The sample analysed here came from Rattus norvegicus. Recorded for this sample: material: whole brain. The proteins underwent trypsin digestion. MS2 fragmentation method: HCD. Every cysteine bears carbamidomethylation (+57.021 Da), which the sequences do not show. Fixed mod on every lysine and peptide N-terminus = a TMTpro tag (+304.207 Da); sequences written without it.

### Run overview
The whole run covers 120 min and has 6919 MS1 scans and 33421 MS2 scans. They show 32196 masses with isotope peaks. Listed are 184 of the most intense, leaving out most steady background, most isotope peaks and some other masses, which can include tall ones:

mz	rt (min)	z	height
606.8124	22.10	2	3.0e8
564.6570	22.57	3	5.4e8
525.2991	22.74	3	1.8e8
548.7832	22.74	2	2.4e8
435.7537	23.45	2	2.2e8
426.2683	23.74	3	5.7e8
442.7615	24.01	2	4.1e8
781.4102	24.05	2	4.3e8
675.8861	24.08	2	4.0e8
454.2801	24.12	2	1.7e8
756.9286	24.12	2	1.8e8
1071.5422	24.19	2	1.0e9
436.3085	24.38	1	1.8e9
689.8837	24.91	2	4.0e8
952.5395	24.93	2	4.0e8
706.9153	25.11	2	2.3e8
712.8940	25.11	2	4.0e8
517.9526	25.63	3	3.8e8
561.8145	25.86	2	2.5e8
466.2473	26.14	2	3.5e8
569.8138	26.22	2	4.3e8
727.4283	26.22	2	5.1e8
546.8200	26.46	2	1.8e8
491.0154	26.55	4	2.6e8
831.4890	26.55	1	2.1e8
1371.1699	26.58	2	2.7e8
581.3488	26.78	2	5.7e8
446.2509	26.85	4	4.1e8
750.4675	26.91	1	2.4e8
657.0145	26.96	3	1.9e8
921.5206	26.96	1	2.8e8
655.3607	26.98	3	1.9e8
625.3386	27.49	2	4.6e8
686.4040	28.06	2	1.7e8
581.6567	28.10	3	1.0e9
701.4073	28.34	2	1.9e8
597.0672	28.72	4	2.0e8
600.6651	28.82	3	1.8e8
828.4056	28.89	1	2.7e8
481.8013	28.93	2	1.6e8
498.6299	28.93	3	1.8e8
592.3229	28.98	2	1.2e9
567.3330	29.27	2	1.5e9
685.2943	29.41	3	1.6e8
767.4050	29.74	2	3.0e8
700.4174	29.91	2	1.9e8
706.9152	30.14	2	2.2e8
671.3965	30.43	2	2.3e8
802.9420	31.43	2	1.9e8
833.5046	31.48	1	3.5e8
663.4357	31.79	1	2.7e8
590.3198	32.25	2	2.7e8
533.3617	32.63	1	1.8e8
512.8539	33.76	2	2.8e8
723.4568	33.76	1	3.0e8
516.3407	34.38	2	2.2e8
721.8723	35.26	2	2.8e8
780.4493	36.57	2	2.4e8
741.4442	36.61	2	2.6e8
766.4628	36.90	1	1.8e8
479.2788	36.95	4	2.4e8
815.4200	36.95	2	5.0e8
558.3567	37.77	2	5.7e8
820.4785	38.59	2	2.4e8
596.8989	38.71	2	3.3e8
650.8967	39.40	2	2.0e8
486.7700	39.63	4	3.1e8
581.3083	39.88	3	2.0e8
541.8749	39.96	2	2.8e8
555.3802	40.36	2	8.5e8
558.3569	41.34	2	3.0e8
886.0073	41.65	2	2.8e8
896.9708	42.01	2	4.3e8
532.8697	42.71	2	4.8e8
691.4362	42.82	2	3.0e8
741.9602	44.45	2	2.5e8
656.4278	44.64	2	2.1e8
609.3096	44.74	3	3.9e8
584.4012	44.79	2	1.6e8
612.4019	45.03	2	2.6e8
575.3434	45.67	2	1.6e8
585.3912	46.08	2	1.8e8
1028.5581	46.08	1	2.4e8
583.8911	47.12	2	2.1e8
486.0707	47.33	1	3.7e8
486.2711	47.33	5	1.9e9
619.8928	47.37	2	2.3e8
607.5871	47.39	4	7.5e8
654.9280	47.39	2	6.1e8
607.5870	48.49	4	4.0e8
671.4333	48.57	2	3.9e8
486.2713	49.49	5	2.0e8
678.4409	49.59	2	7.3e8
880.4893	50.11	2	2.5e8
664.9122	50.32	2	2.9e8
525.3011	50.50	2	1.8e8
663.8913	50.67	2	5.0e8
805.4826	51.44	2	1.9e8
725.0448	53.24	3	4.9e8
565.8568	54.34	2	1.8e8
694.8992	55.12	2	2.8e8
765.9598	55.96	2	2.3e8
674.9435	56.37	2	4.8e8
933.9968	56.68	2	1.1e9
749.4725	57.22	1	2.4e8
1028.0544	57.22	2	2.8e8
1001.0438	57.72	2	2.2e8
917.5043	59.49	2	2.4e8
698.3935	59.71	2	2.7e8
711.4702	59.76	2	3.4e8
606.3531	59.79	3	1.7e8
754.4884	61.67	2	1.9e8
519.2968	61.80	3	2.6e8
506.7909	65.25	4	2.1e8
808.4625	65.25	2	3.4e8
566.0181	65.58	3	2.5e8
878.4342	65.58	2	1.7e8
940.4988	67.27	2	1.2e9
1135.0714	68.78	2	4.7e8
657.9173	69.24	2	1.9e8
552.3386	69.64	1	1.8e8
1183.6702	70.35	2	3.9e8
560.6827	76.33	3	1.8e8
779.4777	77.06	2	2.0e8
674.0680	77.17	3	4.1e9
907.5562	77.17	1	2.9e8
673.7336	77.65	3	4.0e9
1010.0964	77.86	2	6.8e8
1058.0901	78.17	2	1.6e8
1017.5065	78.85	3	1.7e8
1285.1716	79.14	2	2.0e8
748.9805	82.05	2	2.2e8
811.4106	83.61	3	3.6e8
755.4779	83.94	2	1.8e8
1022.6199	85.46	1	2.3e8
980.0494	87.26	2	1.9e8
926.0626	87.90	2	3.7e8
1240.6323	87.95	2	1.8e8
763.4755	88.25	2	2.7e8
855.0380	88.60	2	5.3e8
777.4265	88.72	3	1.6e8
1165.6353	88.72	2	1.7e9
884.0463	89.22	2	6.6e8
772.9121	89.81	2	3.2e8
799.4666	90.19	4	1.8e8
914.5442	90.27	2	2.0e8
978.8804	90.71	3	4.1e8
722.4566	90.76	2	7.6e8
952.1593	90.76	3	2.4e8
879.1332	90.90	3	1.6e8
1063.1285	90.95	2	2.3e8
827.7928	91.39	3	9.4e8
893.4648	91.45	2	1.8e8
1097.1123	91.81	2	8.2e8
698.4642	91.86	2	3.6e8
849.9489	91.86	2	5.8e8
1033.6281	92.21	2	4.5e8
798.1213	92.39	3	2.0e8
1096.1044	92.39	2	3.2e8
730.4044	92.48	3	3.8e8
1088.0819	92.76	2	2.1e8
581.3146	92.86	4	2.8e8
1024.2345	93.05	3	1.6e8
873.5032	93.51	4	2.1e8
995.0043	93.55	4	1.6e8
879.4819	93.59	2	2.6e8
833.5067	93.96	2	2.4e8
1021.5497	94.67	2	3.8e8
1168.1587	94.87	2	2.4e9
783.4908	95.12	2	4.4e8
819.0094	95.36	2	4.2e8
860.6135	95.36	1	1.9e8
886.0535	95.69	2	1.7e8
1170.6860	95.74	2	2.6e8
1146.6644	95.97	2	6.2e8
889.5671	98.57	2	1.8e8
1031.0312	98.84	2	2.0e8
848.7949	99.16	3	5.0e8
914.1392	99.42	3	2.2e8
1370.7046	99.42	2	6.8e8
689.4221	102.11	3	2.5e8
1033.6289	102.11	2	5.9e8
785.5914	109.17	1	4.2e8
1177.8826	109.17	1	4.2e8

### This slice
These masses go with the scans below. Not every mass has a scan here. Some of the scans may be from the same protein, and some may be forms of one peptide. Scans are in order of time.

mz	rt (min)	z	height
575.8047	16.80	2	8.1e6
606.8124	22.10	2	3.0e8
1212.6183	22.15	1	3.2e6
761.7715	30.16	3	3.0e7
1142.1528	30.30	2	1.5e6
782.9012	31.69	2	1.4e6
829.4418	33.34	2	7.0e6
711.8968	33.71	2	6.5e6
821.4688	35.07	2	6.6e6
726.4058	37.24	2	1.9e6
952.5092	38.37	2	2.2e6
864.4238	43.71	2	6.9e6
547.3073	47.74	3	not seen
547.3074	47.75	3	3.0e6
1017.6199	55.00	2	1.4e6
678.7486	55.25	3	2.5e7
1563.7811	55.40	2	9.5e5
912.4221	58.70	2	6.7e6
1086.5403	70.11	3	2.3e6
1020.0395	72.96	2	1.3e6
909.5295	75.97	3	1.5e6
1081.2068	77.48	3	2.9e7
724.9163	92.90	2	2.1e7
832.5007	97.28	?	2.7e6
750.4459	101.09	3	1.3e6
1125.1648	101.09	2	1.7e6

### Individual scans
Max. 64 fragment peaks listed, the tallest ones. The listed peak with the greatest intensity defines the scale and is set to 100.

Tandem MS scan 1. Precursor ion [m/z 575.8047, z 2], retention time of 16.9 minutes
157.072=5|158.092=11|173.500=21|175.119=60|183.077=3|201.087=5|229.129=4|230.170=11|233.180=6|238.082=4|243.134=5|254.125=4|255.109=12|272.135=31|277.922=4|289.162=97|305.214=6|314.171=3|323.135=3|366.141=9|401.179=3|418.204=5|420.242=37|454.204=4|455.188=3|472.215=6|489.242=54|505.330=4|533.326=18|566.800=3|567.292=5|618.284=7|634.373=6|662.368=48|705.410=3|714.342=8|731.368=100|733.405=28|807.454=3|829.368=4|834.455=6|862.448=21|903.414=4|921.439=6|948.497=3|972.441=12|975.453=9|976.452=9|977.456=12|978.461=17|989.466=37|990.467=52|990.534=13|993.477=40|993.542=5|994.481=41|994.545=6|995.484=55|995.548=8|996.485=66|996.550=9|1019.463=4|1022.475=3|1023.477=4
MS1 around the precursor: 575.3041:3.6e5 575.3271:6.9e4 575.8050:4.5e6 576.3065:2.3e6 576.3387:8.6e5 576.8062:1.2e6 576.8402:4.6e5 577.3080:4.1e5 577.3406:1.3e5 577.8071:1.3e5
Matches:
1. DLEAENR 0.99
From: RUN domain-containing protein 3A (Rundc3a, A6HJI8)
Fragment matches:
mz,ion
158.092,y1-NH3
175.119,y1
183.077,internal-EA-H2O
201.087,internal-EA
243.134,internal-LE
272.135,y2-NH3
289.162,y2
305.214,intact tag
314.171,internal-LEA
401.179,y3-NH3
418.204,y3
420.242,b1
472.215,y4-NH3
489.242,y4
505.330,a2
533.326,b2
566.800,precursor-H2O++
567.292,precursor-NH3++
618.284,y5
634.373,a3
662.368,b3
705.410,a4
714.342,y6-NH3
731.368,y6
733.405,b4
834.455,a5
862.448,b5

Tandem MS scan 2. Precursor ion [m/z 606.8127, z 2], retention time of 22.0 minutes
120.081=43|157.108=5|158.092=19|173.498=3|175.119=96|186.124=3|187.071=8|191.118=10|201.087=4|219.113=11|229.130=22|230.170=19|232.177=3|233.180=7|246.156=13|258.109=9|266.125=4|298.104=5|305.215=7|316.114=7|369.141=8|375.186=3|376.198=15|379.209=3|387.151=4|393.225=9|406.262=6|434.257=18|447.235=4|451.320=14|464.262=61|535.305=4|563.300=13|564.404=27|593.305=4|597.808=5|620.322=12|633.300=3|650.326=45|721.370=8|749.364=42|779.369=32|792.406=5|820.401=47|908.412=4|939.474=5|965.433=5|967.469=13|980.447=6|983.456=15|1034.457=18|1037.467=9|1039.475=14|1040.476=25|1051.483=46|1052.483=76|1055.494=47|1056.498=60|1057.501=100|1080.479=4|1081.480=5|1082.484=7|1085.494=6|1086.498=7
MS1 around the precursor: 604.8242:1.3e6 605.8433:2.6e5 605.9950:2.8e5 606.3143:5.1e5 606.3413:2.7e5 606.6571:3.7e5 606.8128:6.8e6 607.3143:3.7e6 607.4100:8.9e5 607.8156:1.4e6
Matches:
1. EEGEAFAR 0.99
From: Ras-related protein Rab-2A (Rab2a, P05712)
Fragment matches:
mz,ion
120.081,imm. F
157.108,y1-H2O
158.092,y1-NH3
175.119,y1
187.071,internal-EG
191.118,internal-AF-CO
201.087,internal-EA
219.113,internal-AF
229.130,y2-NH3
246.156,y2
258.109,internal-GEA
298.104,internal-EGE-H2O
305.215,intact tag
316.114,internal-EGE
376.198,y3-NH3
387.151,internal-EGEA
393.225,y3
406.262,a1
434.257,b1
447.235,y4-NH3
464.262,y4
535.305,a2
563.300,b2
593.305,y5
597.808,precursor-H2O++
620.322,b3
633.300,y6-NH3
650.326,y6
721.370,a4
749.364,b4
779.369,y7
792.406,a5
820.401,b5
939.474,a6
967.469,b6

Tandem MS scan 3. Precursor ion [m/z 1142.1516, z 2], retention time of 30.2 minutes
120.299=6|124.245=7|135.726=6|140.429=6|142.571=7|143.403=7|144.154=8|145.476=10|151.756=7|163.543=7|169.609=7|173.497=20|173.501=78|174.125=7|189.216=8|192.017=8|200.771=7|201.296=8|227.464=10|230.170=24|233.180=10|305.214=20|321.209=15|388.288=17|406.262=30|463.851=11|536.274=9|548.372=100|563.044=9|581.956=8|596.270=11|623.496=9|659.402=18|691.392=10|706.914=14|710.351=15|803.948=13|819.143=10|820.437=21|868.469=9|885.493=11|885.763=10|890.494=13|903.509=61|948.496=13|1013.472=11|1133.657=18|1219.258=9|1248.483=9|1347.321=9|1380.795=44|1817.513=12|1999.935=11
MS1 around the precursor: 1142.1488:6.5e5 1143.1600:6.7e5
Matches:
1. TVGEEQKPEEPK 0.99
From: A-kinase anchor protein 12 (Akap12, Q5QD51)
Fragment matches:
mz,ion
305.214,intact tag
406.262,b1
548.372,y2
659.402,y3-H2O
691.392,b4
803.948,b9++
820.437,b5
868.469,b10++
885.493,y5-H2O
903.509,y5
948.496,b6
1380.795,b7

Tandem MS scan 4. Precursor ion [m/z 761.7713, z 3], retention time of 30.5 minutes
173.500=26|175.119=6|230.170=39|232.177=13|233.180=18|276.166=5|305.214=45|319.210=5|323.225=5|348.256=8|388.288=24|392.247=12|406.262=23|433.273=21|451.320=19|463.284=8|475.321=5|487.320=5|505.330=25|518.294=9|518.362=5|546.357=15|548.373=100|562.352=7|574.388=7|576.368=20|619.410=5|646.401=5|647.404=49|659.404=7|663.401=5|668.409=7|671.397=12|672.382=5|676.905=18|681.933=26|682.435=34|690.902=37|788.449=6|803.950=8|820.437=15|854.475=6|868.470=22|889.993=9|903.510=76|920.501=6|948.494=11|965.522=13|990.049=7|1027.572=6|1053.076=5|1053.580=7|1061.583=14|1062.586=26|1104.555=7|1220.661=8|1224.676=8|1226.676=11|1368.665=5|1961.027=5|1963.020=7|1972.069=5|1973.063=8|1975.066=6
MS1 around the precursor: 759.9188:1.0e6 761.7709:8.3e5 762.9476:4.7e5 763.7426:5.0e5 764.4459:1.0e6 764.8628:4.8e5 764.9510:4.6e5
Same neutral mass as scan 3, at another charge and at about the same time. Shared peaks include scan 3's b1, b5, b6, b9++, b10++, y2 and y5.
Matches:
1. TVGEEQKPEEPK 0.99
From: A-kinase anchor protein 12 (Akap12, Q5QD51)
Fragment matches:
mz,ion
305.214,intact tag
406.262,b1
451.320,y1
487.320,b2-H2O
505.330,b2
548.373,y2
562.352,b3
659.404,y3-H2O
668.409,y6++
690.902,b7++
788.449,y4-H2O
803.950,b9++
820.437,b5
868.470,b10++
889.993,y10++
903.510,y5
920.501,a6
948.494,b6

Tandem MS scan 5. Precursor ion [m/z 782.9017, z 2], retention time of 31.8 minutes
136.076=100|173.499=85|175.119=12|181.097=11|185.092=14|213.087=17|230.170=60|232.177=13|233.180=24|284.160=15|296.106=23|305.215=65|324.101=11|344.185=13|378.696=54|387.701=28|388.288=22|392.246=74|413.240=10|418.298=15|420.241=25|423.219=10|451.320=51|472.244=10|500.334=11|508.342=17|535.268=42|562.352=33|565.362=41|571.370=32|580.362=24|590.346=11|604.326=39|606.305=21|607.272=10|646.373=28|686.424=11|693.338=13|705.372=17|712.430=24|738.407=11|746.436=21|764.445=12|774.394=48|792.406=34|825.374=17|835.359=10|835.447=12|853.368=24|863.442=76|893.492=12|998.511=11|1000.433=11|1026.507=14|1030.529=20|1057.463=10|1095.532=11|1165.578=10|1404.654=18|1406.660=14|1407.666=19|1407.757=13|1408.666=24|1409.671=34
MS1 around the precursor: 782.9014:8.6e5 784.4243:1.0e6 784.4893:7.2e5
Matches:
1. DDASCFGGK 0.99
From: Splicing regulator ARVCF (Arvcf, B4F7F3)
Fragment matches:
mz,ion
305.215,intact tag
392.246,a1
420.241,b1
451.320,y1
508.342,y2
535.268,b2
565.362,y3
606.305,b3
693.338,b4
712.430,y4
825.374,a5
835.359,b5-H2O
853.368,b5
1000.433,b6
1030.529,y7
1057.463,b7

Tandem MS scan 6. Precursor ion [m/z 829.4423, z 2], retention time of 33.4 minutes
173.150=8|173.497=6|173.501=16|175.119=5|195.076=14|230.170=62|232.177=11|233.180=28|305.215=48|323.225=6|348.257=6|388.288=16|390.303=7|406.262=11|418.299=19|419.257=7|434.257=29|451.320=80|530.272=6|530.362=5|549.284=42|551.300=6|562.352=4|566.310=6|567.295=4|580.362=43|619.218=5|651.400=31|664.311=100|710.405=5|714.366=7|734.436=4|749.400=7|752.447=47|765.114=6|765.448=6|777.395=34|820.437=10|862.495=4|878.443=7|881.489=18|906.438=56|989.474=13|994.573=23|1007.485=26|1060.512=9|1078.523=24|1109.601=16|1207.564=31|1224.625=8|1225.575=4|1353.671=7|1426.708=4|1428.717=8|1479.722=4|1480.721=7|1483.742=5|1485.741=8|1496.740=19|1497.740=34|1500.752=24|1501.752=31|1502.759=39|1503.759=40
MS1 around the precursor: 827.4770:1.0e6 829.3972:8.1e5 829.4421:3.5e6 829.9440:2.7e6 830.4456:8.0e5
Matches:
1. EDDLETAEK 0.99
From: A-kinase anchor protein 12 (Akap12, Q5QD51)
Fragment matches:
mz,ion
305.215,intact tag
406.262,a1
434.257,b1
451.320,y1
549.284,b2
562.352,y2-H2O
580.362,y2
651.400,y3
664.311,b3
734.436,y4-H2O
749.400,a4
752.447,y4
777.395,b4
820.437,precursor-H2O++
878.443,a5
881.489,y5
906.438,b5
989.474,b6-H2O
994.573,y6
1007.485,b6
1060.512,b7-H2O
1078.523,b7
1109.601,y7
1207.564,b8
1224.625,y8

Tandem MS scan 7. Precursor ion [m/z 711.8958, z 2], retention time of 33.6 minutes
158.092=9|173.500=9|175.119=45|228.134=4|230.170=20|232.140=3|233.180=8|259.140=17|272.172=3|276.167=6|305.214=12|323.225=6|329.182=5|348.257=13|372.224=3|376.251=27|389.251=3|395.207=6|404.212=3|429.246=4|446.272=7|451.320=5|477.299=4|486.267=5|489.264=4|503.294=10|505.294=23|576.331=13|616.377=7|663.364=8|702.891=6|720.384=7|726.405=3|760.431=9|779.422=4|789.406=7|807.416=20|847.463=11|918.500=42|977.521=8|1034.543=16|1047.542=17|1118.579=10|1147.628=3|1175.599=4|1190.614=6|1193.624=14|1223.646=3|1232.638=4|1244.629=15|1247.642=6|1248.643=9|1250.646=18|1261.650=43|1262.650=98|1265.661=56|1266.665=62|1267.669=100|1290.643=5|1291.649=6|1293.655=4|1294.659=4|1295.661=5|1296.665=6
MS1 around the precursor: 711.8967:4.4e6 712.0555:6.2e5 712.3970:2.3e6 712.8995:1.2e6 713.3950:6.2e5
Matches:
1. AEASGSLGGLTR 0.99
From: Threonine--tRNA ligase, mitochondrial (Tars2, Q68FW7)
Fragment matches:
mz,ion
158.092,y1-NH3
175.119,y1
228.134,internal-LGG
259.140,y2-NH3
276.167,y2
305.214,intact tag
329.182,internal-GGLT
348.257,a1
372.224,y3-NH3
376.251,b1
389.251,y3
429.246,y4-NH3
446.272,y4
477.299,a2
486.267,y5-NH3
503.294,y5
505.294,b2
576.331,b3
616.377,y6
663.364,b4
702.891,precursor-H2O++
720.384,b5
760.431,y8
779.422,a6
789.406,b6-H2O
807.416,b6
847.463,y9
918.500,y10
977.521,b8
1034.543,b9
1047.542,y11
1147.628,b10

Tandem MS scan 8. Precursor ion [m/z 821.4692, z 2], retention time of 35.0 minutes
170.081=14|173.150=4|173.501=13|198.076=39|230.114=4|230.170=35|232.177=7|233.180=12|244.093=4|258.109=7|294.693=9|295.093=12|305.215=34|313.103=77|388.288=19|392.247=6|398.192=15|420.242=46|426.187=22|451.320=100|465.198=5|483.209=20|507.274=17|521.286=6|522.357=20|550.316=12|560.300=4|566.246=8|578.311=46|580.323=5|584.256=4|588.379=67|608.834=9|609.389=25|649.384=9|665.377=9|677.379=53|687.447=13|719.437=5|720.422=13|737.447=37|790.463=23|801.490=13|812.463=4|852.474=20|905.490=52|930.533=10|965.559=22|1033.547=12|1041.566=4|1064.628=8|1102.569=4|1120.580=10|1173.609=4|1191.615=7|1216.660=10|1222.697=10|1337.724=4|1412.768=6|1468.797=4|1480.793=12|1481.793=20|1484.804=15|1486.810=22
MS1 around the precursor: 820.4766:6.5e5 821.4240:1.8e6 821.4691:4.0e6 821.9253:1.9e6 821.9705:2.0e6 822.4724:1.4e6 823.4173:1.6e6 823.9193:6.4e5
Matches:
1. DSAVLDQSAK 0.99
From: Rab11 family-interacting protein 5 (Rab11fip5, A0A0G2K1W1)
Fragment matches:
mz,ion
244.093,internal-DQ
305.215,intact tag
392.247,a1
420.242,b1
451.320,y1
507.274,b2
522.357,y2
550.316,a3
560.300,b3-H2O
578.311,b3
609.389,y3
649.384,a4
677.379,b4
719.437,y4-H2O
720.422,y4-NH3
737.447,y4
790.463,b5
812.463,precursor-H2O++
852.474,y5
905.490,b6
965.559,y6
1033.547,b7
1064.628,y7
1102.569,b8-H2O
1120.580,b8
1173.609,b9-H2O
1191.615,b9
1222.697,y9

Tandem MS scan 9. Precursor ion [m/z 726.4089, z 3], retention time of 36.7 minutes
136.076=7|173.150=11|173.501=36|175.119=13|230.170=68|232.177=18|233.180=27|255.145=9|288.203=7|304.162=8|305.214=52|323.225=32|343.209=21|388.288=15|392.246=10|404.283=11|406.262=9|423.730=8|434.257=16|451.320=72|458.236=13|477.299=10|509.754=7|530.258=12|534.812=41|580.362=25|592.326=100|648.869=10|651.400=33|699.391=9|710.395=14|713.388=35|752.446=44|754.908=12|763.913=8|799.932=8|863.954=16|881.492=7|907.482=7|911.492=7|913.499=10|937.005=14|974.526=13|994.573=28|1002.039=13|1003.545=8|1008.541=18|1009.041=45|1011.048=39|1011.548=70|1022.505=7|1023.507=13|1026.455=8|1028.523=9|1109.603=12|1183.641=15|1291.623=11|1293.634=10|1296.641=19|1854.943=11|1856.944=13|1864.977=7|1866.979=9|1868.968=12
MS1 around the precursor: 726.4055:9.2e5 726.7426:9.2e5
Against scan 6, the neutral mass is about 519.33 Da heavier. The peaks in common include scan 6's y1, y2, y3, y4, y5, y6 and y7. Shifted by that mass: scan 6's b3 to 1183.641 (b5 here).
Matches:
1. SKEDDLETAEK 0.99
From: A-kinase anchor protein 12 (Akap12, Q5QD51)
Fragment matches:
mz,ion
305.214,intact tag
392.246,b1
451.320,y1
477.299,b3++
534.812,b4++
580.362,y2
592.326,b5++
648.869,b6++
651.400,y3
713.388,b7++
752.446,y4
754.908,b8-H2O++
763.913,b8++
863.954,b10++
881.492,y5
994.573,y6
1109.603,y7
1183.641,b5

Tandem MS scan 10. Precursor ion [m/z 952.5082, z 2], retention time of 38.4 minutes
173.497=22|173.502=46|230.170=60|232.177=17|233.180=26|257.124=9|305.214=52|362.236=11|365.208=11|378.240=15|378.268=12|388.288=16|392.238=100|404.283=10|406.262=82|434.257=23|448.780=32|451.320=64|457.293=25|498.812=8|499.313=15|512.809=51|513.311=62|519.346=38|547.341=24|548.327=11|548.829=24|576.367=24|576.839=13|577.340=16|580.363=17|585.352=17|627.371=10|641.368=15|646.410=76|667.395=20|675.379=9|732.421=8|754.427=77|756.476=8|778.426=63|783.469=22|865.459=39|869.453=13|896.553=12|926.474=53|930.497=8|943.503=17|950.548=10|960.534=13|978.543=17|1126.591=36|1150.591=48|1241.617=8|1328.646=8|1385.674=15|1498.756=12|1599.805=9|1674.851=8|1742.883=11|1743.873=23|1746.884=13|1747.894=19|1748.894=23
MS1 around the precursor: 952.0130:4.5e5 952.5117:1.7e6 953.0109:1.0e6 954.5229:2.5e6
Matches:
1. TLGSDSIGDSSEK 0.99
From: Splicing regulator ARVCF (Arvcf, B4F7F3)
Fragment matches:
mz,ion
305.214,intact tag
378.268,a1
406.262,b1
451.320,y1
519.346,b2
576.367,b3
580.363,y2
667.395,y3
754.427,y4
778.426,b5
865.459,b6
869.453,y5
926.474,y6
943.503,precursor-H2O++
950.548,a7
960.534,b7-H2O
978.543,b7
1126.591,y8
1150.591,b9
1241.617,y9
1328.646,y10
1385.674,y11
1498.756,y12

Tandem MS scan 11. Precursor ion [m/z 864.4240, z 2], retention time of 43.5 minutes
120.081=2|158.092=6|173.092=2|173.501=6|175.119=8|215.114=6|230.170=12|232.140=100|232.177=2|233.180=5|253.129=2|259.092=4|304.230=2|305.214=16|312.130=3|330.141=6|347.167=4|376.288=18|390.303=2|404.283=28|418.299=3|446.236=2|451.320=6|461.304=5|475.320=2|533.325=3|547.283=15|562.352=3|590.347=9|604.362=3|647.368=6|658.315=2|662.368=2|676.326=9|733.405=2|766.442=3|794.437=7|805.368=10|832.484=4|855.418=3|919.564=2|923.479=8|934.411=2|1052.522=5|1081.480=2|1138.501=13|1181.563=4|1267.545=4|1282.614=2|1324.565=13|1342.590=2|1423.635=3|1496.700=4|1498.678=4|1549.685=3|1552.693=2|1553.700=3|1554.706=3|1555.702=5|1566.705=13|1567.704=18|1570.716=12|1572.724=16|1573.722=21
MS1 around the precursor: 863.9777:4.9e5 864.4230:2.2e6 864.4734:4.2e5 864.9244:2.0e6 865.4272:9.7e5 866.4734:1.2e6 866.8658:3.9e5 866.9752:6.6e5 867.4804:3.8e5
Matches:
1. VGEGFEEETVDGR 0.99
From: Cellular retinoic acid-binding protein 1 (Crabp1, P62966)
Fragment matches:
mz,ion
120.081,imm. F
158.092,y1-NH3
175.119,y1
215.114,y2-NH3
232.140,y2
259.092,internal-EE
305.214,intact tag
330.141,y3-NH3
347.167,y3
376.288,a1
404.283,b1
446.236,y4
461.304,b2
547.283,y5
562.352,a3
590.347,b3
647.368,b4
658.315,y6-H2O
676.326,y6
766.442,a5
794.437,b5
805.368,y7
855.418,precursor-H2O++
923.479,b6
934.411,y8
1052.522,b7
1081.480,y9
1138.501,y10
1181.563,b8
1267.545,y11
1282.614,b9
1324.565,y12
1496.700,b11

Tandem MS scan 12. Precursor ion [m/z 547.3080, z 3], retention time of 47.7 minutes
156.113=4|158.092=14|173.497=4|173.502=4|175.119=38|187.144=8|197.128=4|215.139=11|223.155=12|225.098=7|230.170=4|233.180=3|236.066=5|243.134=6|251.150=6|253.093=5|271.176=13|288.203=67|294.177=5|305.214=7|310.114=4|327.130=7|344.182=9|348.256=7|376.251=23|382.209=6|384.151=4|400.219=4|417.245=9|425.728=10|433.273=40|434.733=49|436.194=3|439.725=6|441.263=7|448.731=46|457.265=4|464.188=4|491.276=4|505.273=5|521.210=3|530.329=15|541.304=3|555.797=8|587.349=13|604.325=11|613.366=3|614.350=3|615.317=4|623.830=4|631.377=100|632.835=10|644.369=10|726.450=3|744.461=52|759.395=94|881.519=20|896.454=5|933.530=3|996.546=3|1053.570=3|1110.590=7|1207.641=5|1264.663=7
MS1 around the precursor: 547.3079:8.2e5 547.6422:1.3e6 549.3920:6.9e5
Matches:
1. AGPGGDHITLELR 0.99
From: Contactin associated protein family member 4 (Cntnap4, A0ABK0L7V6)
Fragment matches:
mz,ion
158.092,y1-NH3
175.119,y1
187.144,internal-IT-CO
197.128,internal-IT-H2O
215.139,internal-IT
223.155,internal-HI-CO
225.098,internal-DH-CO
243.134,internal-LE
251.150,internal-HI
253.093,internal-DH
271.176,y2-NH3
288.203,y2
305.214,intact tag
310.114,internal-GDH
327.130,internal-PGGD
344.182,internal-TLE
348.256,a1
376.251,b1
400.219,y3-NH3
417.245,y3
433.273,b2
439.725,b7-H2O++
441.263,y7++
448.731,b7++
457.265,internal-ITLE
464.188,internal-PGGDH
505.273,b8++
530.329,b3
541.304,precursor-H2O+++
555.797,b9++
587.349,b4
604.325,y11++
613.366,y5-H2O
614.350,y5-NH3
623.830,y12-H2O++
631.377,y5
632.835,y12++
644.369,b5
726.450,y6-H2O
744.461,y6
759.395,b6
881.519,y7
896.454,b7
996.546,y8
1053.570,y9
1110.590,b9
1207.641,y11
1264.663,y12

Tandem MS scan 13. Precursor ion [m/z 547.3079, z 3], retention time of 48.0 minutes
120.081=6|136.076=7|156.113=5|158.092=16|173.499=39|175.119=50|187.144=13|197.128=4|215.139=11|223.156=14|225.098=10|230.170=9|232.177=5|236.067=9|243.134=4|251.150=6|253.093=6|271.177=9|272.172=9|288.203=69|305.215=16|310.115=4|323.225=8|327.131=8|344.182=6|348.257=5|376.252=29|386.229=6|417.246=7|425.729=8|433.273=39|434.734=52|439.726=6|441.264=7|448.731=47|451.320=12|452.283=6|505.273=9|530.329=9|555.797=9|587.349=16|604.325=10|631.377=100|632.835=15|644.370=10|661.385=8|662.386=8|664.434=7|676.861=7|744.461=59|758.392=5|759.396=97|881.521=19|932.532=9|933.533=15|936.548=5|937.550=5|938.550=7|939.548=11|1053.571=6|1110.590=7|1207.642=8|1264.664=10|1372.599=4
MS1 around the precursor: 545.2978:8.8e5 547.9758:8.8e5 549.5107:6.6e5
The same precursor as scan 12 and at about the same time. The peaks in common include scan 12's y6, y7, y7++, y9, y11, y11++, y12 and y12++.
Matches:
1. AGPGGDHITLELR 0.99
From: Contactin associated protein family member 4 (Cntnap4, A0ABK0L7V6)
Fragment matches:
mz,ion
158.092,y1-NH3
175.119,y1
187.144,internal-IT-CO
197.128,internal-IT-H2O
215.139,internal-IT
223.156,internal-HI-CO
225.098,internal-DH-CO
243.134,internal-LE
251.150,internal-HI
253.093,internal-DH
271.177,y2-NH3
288.203,y2
305.215,intact tag
310.115,internal-GDH
327.131,internal-PGGD
344.182,internal-TLE
348.257,a1
376.252,b1
417.246,y3
433.273,b2
439.726,b7-H2O++
441.264,y7++
448.731,b7++
505.273,b8++
530.329,b3
555.797,b9++
587.349,b4
604.325,y11++
631.377,y5
632.835,y12++
644.370,b5
676.861,b11++
744.461,y6
759.396,b6
881.521,y7
1053.571,y9
1110.590,b9
1207.642,y11
1264.664,y12

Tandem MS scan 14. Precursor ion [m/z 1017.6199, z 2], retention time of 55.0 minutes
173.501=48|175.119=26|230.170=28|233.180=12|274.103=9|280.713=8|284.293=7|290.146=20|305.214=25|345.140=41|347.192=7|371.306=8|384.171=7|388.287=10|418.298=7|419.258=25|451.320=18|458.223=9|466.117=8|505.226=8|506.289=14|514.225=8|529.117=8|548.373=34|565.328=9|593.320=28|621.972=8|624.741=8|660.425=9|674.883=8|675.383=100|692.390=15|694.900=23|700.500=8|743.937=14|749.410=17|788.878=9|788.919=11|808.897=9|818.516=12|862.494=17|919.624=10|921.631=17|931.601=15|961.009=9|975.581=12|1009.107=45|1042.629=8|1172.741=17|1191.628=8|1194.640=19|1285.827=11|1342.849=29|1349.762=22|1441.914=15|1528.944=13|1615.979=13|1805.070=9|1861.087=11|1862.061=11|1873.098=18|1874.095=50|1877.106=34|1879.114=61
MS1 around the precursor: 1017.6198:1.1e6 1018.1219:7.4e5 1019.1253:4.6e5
Matches:
1. NSSVGLIQLNRPK 0.99
From: Enoyl-CoA hydratase, mitochondrial (Echs1, P14604)
Fragment matches:
mz,ion
305.214,intact tag
419.258,b1
451.320,y1
506.289,b2
548.373,y2
565.328,a3
593.320,b3
692.390,b4
743.937,b11++
749.410,b5
818.516,y4
862.494,b6
931.601,y5
975.581,b7
1009.107,precursor-NH3++
1042.629,y6-NH3
1172.741,y7
1285.827,y8
1342.849,y9
1441.914,y10
1528.944,y11
1615.979,y12

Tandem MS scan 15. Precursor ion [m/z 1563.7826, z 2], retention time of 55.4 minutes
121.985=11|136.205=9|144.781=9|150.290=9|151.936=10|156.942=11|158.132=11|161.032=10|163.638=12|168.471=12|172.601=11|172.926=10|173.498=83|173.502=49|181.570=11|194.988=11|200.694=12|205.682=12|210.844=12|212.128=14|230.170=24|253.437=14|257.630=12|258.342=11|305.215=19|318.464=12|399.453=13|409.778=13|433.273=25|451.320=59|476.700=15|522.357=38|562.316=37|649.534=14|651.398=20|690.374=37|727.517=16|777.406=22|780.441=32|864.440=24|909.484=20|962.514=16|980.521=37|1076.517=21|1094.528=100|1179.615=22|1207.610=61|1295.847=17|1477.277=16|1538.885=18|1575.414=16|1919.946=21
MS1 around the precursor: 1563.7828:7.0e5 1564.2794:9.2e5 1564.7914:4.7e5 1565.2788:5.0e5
Matches:
1. QEQSSTEIPLQAESDQAAEEEAK 0.99
From: A-kinase anchor protein 12 (Akap12, Q5QD51)
Fragment matches:
mz,ion
305.215,intact tag
433.273,b1
451.320,y1
522.357,y2
562.316,b2
651.398,y3
690.374,b3
777.406,b4
780.441,y4
864.440,b5
909.484,y5
962.514,y6-H2O
980.521,y6
1076.517,b7-H2O
1094.528,b7
1179.615,y8
1207.610,b8
1919.946,y15

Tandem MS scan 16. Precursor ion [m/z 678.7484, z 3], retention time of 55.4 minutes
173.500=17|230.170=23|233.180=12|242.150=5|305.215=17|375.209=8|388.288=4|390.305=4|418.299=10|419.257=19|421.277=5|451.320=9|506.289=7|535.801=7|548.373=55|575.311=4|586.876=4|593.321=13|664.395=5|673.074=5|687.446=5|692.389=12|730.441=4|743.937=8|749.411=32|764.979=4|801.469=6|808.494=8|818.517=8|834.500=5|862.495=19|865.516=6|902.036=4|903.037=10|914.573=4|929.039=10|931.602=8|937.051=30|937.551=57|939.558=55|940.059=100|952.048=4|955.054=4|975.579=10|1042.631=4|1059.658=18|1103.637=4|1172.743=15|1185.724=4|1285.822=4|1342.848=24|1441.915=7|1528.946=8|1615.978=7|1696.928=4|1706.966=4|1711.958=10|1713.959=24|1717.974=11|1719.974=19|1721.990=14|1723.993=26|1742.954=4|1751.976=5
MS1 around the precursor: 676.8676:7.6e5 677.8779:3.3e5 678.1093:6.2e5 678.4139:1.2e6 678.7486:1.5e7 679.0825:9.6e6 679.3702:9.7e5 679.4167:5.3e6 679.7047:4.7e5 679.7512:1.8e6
Same neutral mass as scan 14, at another charge and at about the same time. The peaks in common include that scan's y4, y5, y7, y8, y9, y10, y11 and y12.
Matches:
1. NSSVGLIQLNRPK 0.99
From: Enoyl-CoA hydratase, mitochondrial (Echs1, P14604)
Fragment matches:
mz,ion
305.215,intact tag
419.257,b1
451.320,y1
506.289,b2
548.373,y2
575.311,b3-H2O
586.876,y7++
593.321,b3
664.395,a4
673.074,precursor-NH3+++
687.446,y3-NH3
692.389,b4
743.937,b11++
749.411,b5
764.979,y11++
808.494,y12++
818.517,y4
834.500,a6
862.495,b6
914.573,y5-NH3
931.602,y5
975.579,b7
1042.631,y6-NH3
1059.658,y6
1103.637,b8
1172.743,y7
1285.822,y8
1342.848,y9
1441.915,y10
1528.946,y11
1615.978,y12

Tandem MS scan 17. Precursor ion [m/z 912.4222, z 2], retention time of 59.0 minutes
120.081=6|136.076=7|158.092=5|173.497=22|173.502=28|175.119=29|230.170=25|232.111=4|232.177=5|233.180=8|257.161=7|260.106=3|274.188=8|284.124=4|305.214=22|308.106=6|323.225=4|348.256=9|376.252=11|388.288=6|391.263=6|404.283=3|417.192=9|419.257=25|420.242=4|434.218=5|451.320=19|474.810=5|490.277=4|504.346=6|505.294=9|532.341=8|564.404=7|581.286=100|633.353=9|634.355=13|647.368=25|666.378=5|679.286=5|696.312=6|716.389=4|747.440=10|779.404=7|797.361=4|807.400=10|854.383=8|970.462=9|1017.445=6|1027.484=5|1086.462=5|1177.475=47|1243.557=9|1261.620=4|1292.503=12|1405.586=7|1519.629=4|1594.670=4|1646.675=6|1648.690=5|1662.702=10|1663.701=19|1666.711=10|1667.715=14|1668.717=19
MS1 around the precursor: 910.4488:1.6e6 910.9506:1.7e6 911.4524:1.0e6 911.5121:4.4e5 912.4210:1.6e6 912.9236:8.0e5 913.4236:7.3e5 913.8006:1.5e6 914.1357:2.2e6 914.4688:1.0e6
Matches:
1. NIDCYGTDFCVR 0.99
From: Leukocyte receptor cluster member 4 (Mboat7, B5DFK0)
Fragment matches:
mz,ion
120.081,imm. F
136.076,imm. Y
158.092,y1-NH3
175.119,y1
232.111,internal-CV-CO
257.161,y2-NH3
260.106,internal-CV
274.188,y2
305.214,intact tag
308.106,internal-FC
391.263,a1
417.192,y3-NH3
419.257,b1
434.218,y3
504.346,a2
532.341,b2
581.286,y4
647.368,b3
679.286,y5-NH3
696.312,y5
779.404,a4
797.361,y6
807.400,b4
854.383,y7
970.462,b5
1017.445,y8
1027.484,b6
1177.475,y9
1243.557,b8
1292.503,y10
1405.586,y11

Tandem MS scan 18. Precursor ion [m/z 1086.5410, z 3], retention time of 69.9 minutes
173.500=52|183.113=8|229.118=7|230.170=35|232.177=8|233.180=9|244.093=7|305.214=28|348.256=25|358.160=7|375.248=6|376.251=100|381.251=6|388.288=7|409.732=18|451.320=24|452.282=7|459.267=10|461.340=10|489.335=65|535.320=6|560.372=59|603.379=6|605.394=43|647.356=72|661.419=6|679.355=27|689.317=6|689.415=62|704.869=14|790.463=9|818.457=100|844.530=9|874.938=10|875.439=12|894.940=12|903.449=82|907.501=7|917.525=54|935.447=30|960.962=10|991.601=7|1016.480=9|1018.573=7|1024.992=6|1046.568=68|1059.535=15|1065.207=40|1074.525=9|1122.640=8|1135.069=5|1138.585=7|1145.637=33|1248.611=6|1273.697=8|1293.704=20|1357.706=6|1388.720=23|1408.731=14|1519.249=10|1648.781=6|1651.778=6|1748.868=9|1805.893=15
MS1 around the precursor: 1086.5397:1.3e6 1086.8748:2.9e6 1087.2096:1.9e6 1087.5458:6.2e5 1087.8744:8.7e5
Matches:
1. ALAEEVEVQDGPNEDGNMFM[Oxidation]RPGK 0.55
2. ALAEEVEVQDGPNEDGNM[Oxidation]FMRPGK 0.40
The doubt is over which residue is modified.
From: Cytochrome c-1 (Cyc1, D3ZFQ8)
Fragment matches for the first candidate:
mz,ion
229.118,internal-EV
244.093,internal-QD
305.214,intact tag
348.256,a1
358.160,internal-EEV
376.251,b1
381.251,y4++
451.320,y1
461.340,a2
489.335,b2
560.372,b3
605.394,y3
647.356,y9-CH4SO++
661.419,a4
679.355,y9++
689.415,b4
790.463,a5
818.457,b5
844.530,y5-CH4SO
903.449,y14-CH4SO++
917.525,b6
935.447,y14++
991.601,y6-CH4SO
1018.573,a7
1046.568,b7
1065.207,precursor-CH4SO+++
1122.640,y7-CH4SO
1145.637,b8
1273.697,b9
1293.704,y9-CH4SO
1357.706,y9
1388.720,b10
1408.731,y10-CH4SO
1748.868,y13-CH4SO
1805.893,y14-CH4SO

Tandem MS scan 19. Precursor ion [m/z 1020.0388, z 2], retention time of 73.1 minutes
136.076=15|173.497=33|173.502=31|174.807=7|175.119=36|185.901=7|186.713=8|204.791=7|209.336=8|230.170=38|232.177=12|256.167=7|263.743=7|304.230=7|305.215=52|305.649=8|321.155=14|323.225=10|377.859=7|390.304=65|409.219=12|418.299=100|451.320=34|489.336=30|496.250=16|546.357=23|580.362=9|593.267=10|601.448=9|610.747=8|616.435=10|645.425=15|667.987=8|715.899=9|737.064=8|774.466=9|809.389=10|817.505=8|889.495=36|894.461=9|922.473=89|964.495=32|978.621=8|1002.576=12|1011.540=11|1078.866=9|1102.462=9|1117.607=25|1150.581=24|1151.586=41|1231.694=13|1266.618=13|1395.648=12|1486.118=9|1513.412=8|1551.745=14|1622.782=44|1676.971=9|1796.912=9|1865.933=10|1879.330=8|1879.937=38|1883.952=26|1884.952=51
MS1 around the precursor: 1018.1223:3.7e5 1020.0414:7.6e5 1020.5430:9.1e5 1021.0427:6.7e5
Matches:
1. IAGVEDIDIQANSAYR 0.99
From: E3 ubiquitin-protein ligase MGRN1 (Mgrn1, Q5XIQ4)
Fragment matches:
mz,ion
136.076,imm. Y
175.119,y1
305.215,intact tag
321.155,y2-NH3
390.304,a1
409.219,y3
418.299,b1
489.336,b2
496.250,y4
546.357,b3
593.267,y5-NH3
645.425,b4
774.466,b5
809.389,y7
889.495,b6
922.473,y8
1002.576,b7
1117.607,b8
1150.581,y10

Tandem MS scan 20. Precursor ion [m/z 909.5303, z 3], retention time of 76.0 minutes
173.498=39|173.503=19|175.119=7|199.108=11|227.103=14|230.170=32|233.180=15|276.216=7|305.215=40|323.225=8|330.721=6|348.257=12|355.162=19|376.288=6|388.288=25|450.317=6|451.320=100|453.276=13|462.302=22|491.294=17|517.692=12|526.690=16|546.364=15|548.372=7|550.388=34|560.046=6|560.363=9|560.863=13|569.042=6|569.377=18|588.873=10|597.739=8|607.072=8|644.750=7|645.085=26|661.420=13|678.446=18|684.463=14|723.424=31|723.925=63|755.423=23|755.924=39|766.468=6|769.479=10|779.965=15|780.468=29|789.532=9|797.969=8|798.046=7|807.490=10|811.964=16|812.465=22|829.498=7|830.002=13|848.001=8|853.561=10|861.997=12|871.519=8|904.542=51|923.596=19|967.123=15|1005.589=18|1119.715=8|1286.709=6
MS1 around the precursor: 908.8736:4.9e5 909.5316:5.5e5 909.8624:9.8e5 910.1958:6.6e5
Matches:
1. WKPVGM[Oxidation]ADLVTPEQVK 0.99
From: Auxilin (Dnajc6, A0A8I6AMT9)
Fragment matches:
mz,ion
305.215,intact tag
355.162,internal-PEQ
451.320,y1
462.302,b2++
491.294,b1
550.388,y2
560.363,b4++
588.873,b5++
661.420,y3-NH3
678.446,y3
755.423,b8++
755.924,b8++ iso1
807.490,y4
811.964,b9++
812.465,b9++ iso1
904.542,y5
923.596,b2
1005.589,y6
1119.715,b4

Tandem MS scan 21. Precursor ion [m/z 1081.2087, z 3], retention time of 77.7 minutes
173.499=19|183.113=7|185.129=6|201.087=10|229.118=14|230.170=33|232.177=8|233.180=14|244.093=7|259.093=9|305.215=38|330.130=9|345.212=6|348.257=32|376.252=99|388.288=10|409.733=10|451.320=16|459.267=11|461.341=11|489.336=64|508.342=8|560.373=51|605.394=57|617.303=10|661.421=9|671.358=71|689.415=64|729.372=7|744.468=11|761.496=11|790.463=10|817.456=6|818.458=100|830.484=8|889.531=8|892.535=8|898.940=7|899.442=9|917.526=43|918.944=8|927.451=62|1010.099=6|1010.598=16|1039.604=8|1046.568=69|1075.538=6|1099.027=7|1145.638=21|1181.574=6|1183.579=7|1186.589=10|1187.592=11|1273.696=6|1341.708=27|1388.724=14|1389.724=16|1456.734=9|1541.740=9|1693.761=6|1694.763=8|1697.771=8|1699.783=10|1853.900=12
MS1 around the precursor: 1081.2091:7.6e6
Matches:
1. ALAEEVEVQDGPNEDGNMFMRPGK 0.99
From: Cytochrome c-1 (Cyc1, D3ZFQ8)
Fragment matches:
mz,ion
185.129,internal-LA
201.087,internal-AE
229.118,internal-EV
244.093,internal-QD
259.093,internal-EE
305.215,intact tag
330.130,internal-AEE
348.257,a1
376.252,b1
451.320,y1
461.341,a2
489.336,b2
508.342,y2
560.373,b3
605.394,y3
661.421,a4
671.358,y9++
689.415,b4
744.468,y4-NH3
761.496,y4
790.463,a5
818.458,b5
889.531,a6
892.535,y5
898.940,y13++
899.442,y13++ iso1
917.526,b6
918.944,y14-NH3++
927.451,y14++
1039.604,y6
1046.568,b7
1075.538,precursor-NH3+++
1145.638,b8
1273.696,b9
1341.708,y9
1388.724,b10
1389.724,b10 iso1
1456.734,y10
1853.900,y14

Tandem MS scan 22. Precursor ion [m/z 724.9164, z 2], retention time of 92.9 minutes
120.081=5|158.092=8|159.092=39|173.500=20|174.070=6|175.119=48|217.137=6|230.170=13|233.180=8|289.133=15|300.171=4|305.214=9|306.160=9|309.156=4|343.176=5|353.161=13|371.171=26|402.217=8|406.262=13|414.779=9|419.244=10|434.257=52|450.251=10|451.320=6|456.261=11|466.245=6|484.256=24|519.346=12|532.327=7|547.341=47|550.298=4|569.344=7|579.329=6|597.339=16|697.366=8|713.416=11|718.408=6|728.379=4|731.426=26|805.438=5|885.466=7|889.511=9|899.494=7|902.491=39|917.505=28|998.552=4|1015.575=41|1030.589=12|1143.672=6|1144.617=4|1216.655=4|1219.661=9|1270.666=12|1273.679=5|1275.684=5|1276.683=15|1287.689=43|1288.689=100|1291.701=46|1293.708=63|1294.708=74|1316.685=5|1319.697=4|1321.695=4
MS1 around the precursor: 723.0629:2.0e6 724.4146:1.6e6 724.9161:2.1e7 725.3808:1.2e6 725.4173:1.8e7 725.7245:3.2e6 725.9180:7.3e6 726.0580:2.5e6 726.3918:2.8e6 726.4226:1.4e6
Matches:
1. ELPSWILMR 0.99
From: ATP synthase F(0) complex subunit f, mitochondrial (Atp5mf, D3ZAF6)
Fragment matches:
mz,ion
158.092,y1-NH3
159.092,imm. W
175.119,y1
289.133,y2-NH3
300.171,internal-WI
305.214,intact tag
306.160,y2
353.161,internal-PSW-H2O
371.171,internal-PSW
402.217,y3-NH3
406.262,a1
419.244,y3
434.257,b1
484.256,internal-LPSW
519.346,a2
532.327,y4
547.341,b2
597.339,internal-PSWIL
713.416,b4-H2O
718.408,y5
728.379,internal-PSWILM
731.426,b4
805.438,y6
885.466,y7-NH3
889.511,a5
899.494,b5-H2O
902.491,y7
917.505,b5
998.552,y8-NH3
1015.575,y8
1030.589,b6
1143.672,b7

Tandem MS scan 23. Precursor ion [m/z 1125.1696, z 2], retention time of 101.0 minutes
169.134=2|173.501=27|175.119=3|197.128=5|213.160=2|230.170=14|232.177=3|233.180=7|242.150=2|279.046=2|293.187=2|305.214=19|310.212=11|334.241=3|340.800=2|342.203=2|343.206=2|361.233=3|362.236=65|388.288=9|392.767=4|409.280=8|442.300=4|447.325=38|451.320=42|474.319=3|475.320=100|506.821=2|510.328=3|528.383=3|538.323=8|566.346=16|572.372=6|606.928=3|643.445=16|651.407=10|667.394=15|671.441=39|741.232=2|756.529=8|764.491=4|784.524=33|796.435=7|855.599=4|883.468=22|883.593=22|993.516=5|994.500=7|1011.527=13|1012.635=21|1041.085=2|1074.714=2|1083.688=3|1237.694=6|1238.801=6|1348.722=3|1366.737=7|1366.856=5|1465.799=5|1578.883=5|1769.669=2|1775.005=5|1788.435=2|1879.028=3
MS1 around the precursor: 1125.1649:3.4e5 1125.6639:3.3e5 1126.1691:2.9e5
Matches:
1. GLPVLVELLQSETDK 0.99
From: Splicing regulator ARVCF (Arvcf, B4F7F3)
Fragment matches:
mz,ion
169.134,internal-PV-CO
197.128,internal-PV
213.160,internal-VL
242.150,internal-LQ
305.214,intact tag
310.212,internal-LPV
334.241,a1
342.203,internal-LVE
362.236,b1
409.280,internal-PVLV
447.325,a2
451.320,y1
475.320,b2
538.323,internal-PVLVE
566.346,y2
572.372,b3
643.445,a4
651.407,internal-PVLVEL
667.394,y3
671.441,b4
756.529,a5
784.524,b5
796.435,y4
855.599,a6
883.468,y5
883.593,b6
993.516,y6-H2O
994.500,y6-NH3
1011.527,y6
1012.635,b7
1237.694,y8
1238.801,b9
1348.722,y9-H2O
1366.737,y9
1366.856,b10
1465.799,y10
1578.883,y11
1775.005,y13

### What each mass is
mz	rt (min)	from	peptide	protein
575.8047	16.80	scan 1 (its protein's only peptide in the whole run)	DLEAENR	Rundc3a (rests on one peptide)
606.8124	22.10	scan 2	EEGEAFAR	Rab2a
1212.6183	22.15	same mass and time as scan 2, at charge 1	EEGEAFAR	Rab2a
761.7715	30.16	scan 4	TVGEEQKPEEPK	Akap12
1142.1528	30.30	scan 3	TVGEEQKPEEPK	Akap12
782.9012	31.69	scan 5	DDASCFGGK	Arvcf
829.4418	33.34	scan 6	EDDLETAEK	Akap12
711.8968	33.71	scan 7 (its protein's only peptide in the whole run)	AEASGSLGGLTR	Tars2 (rests on one peptide)
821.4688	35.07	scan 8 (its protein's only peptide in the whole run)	DSAVLDQSAK	Rab11fip5 (rests on one peptide)
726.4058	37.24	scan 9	SKEDDLETAEK	Akap12
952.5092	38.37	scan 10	TLGSDSIGDSSEK	Arvcf
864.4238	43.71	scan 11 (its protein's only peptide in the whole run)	VGEGFEEETVDGR	Crabp1 (rests on one peptide)
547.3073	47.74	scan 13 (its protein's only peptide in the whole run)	AGPGGDHITLELR	Cntnap4 (rests on one peptide)
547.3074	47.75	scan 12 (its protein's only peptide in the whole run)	AGPGGDHITLELR	Cntnap4 (rests on one peptide)
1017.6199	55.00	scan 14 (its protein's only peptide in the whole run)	NSSVGLIQLNRPK	Echs1 (rests on one peptide)
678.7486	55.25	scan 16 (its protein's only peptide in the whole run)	NSSVGLIQLNRPK	Echs1 (rests on one peptide)
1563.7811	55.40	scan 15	QEQSSTEIPLQAESDQAAEEEAK	Akap12
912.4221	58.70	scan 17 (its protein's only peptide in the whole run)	NIDCYGTDFCVR	Mboat7 (rests on one peptide)
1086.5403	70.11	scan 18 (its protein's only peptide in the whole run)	ALAEEVEVQDGPNEDGNMFM[Oxidation]RPGK (site uncertain)	Cyc1 (rests on one peptide)
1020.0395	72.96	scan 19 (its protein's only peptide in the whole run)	IAGVEDIDIQANSAYR	Mgrn1 (rests on one peptide)
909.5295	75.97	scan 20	WKPVGM[Oxidation]ADLVTPEQVK	Dnajc6
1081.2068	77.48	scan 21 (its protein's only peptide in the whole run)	ALAEEVEVQDGPNEDGNMFMRPGK	Cyc1 (rests on one peptide)
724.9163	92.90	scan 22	ELPSWILMR	Atp5mf
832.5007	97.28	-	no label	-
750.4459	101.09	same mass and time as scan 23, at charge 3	GLPVLVELLQSETDK	Arvcf
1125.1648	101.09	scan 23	GLPVLVELLQSETDK	Arvcf

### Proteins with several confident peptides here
- Scans 3, 4, 6, 9 and 15: 4 peptides of A-kinase anchor protein 12 (Akap12, Q5QD51). These scans cover residues 232-254, 304-314 and 646-657 of its 1687 residues.
- Scans 5, 10 and 23: 3 peptides of Splicing regulator ARVCF (Arvcf, B4F7F3). These scans cover residues 613-621, 705-719 and 905-917 of its 973 residues.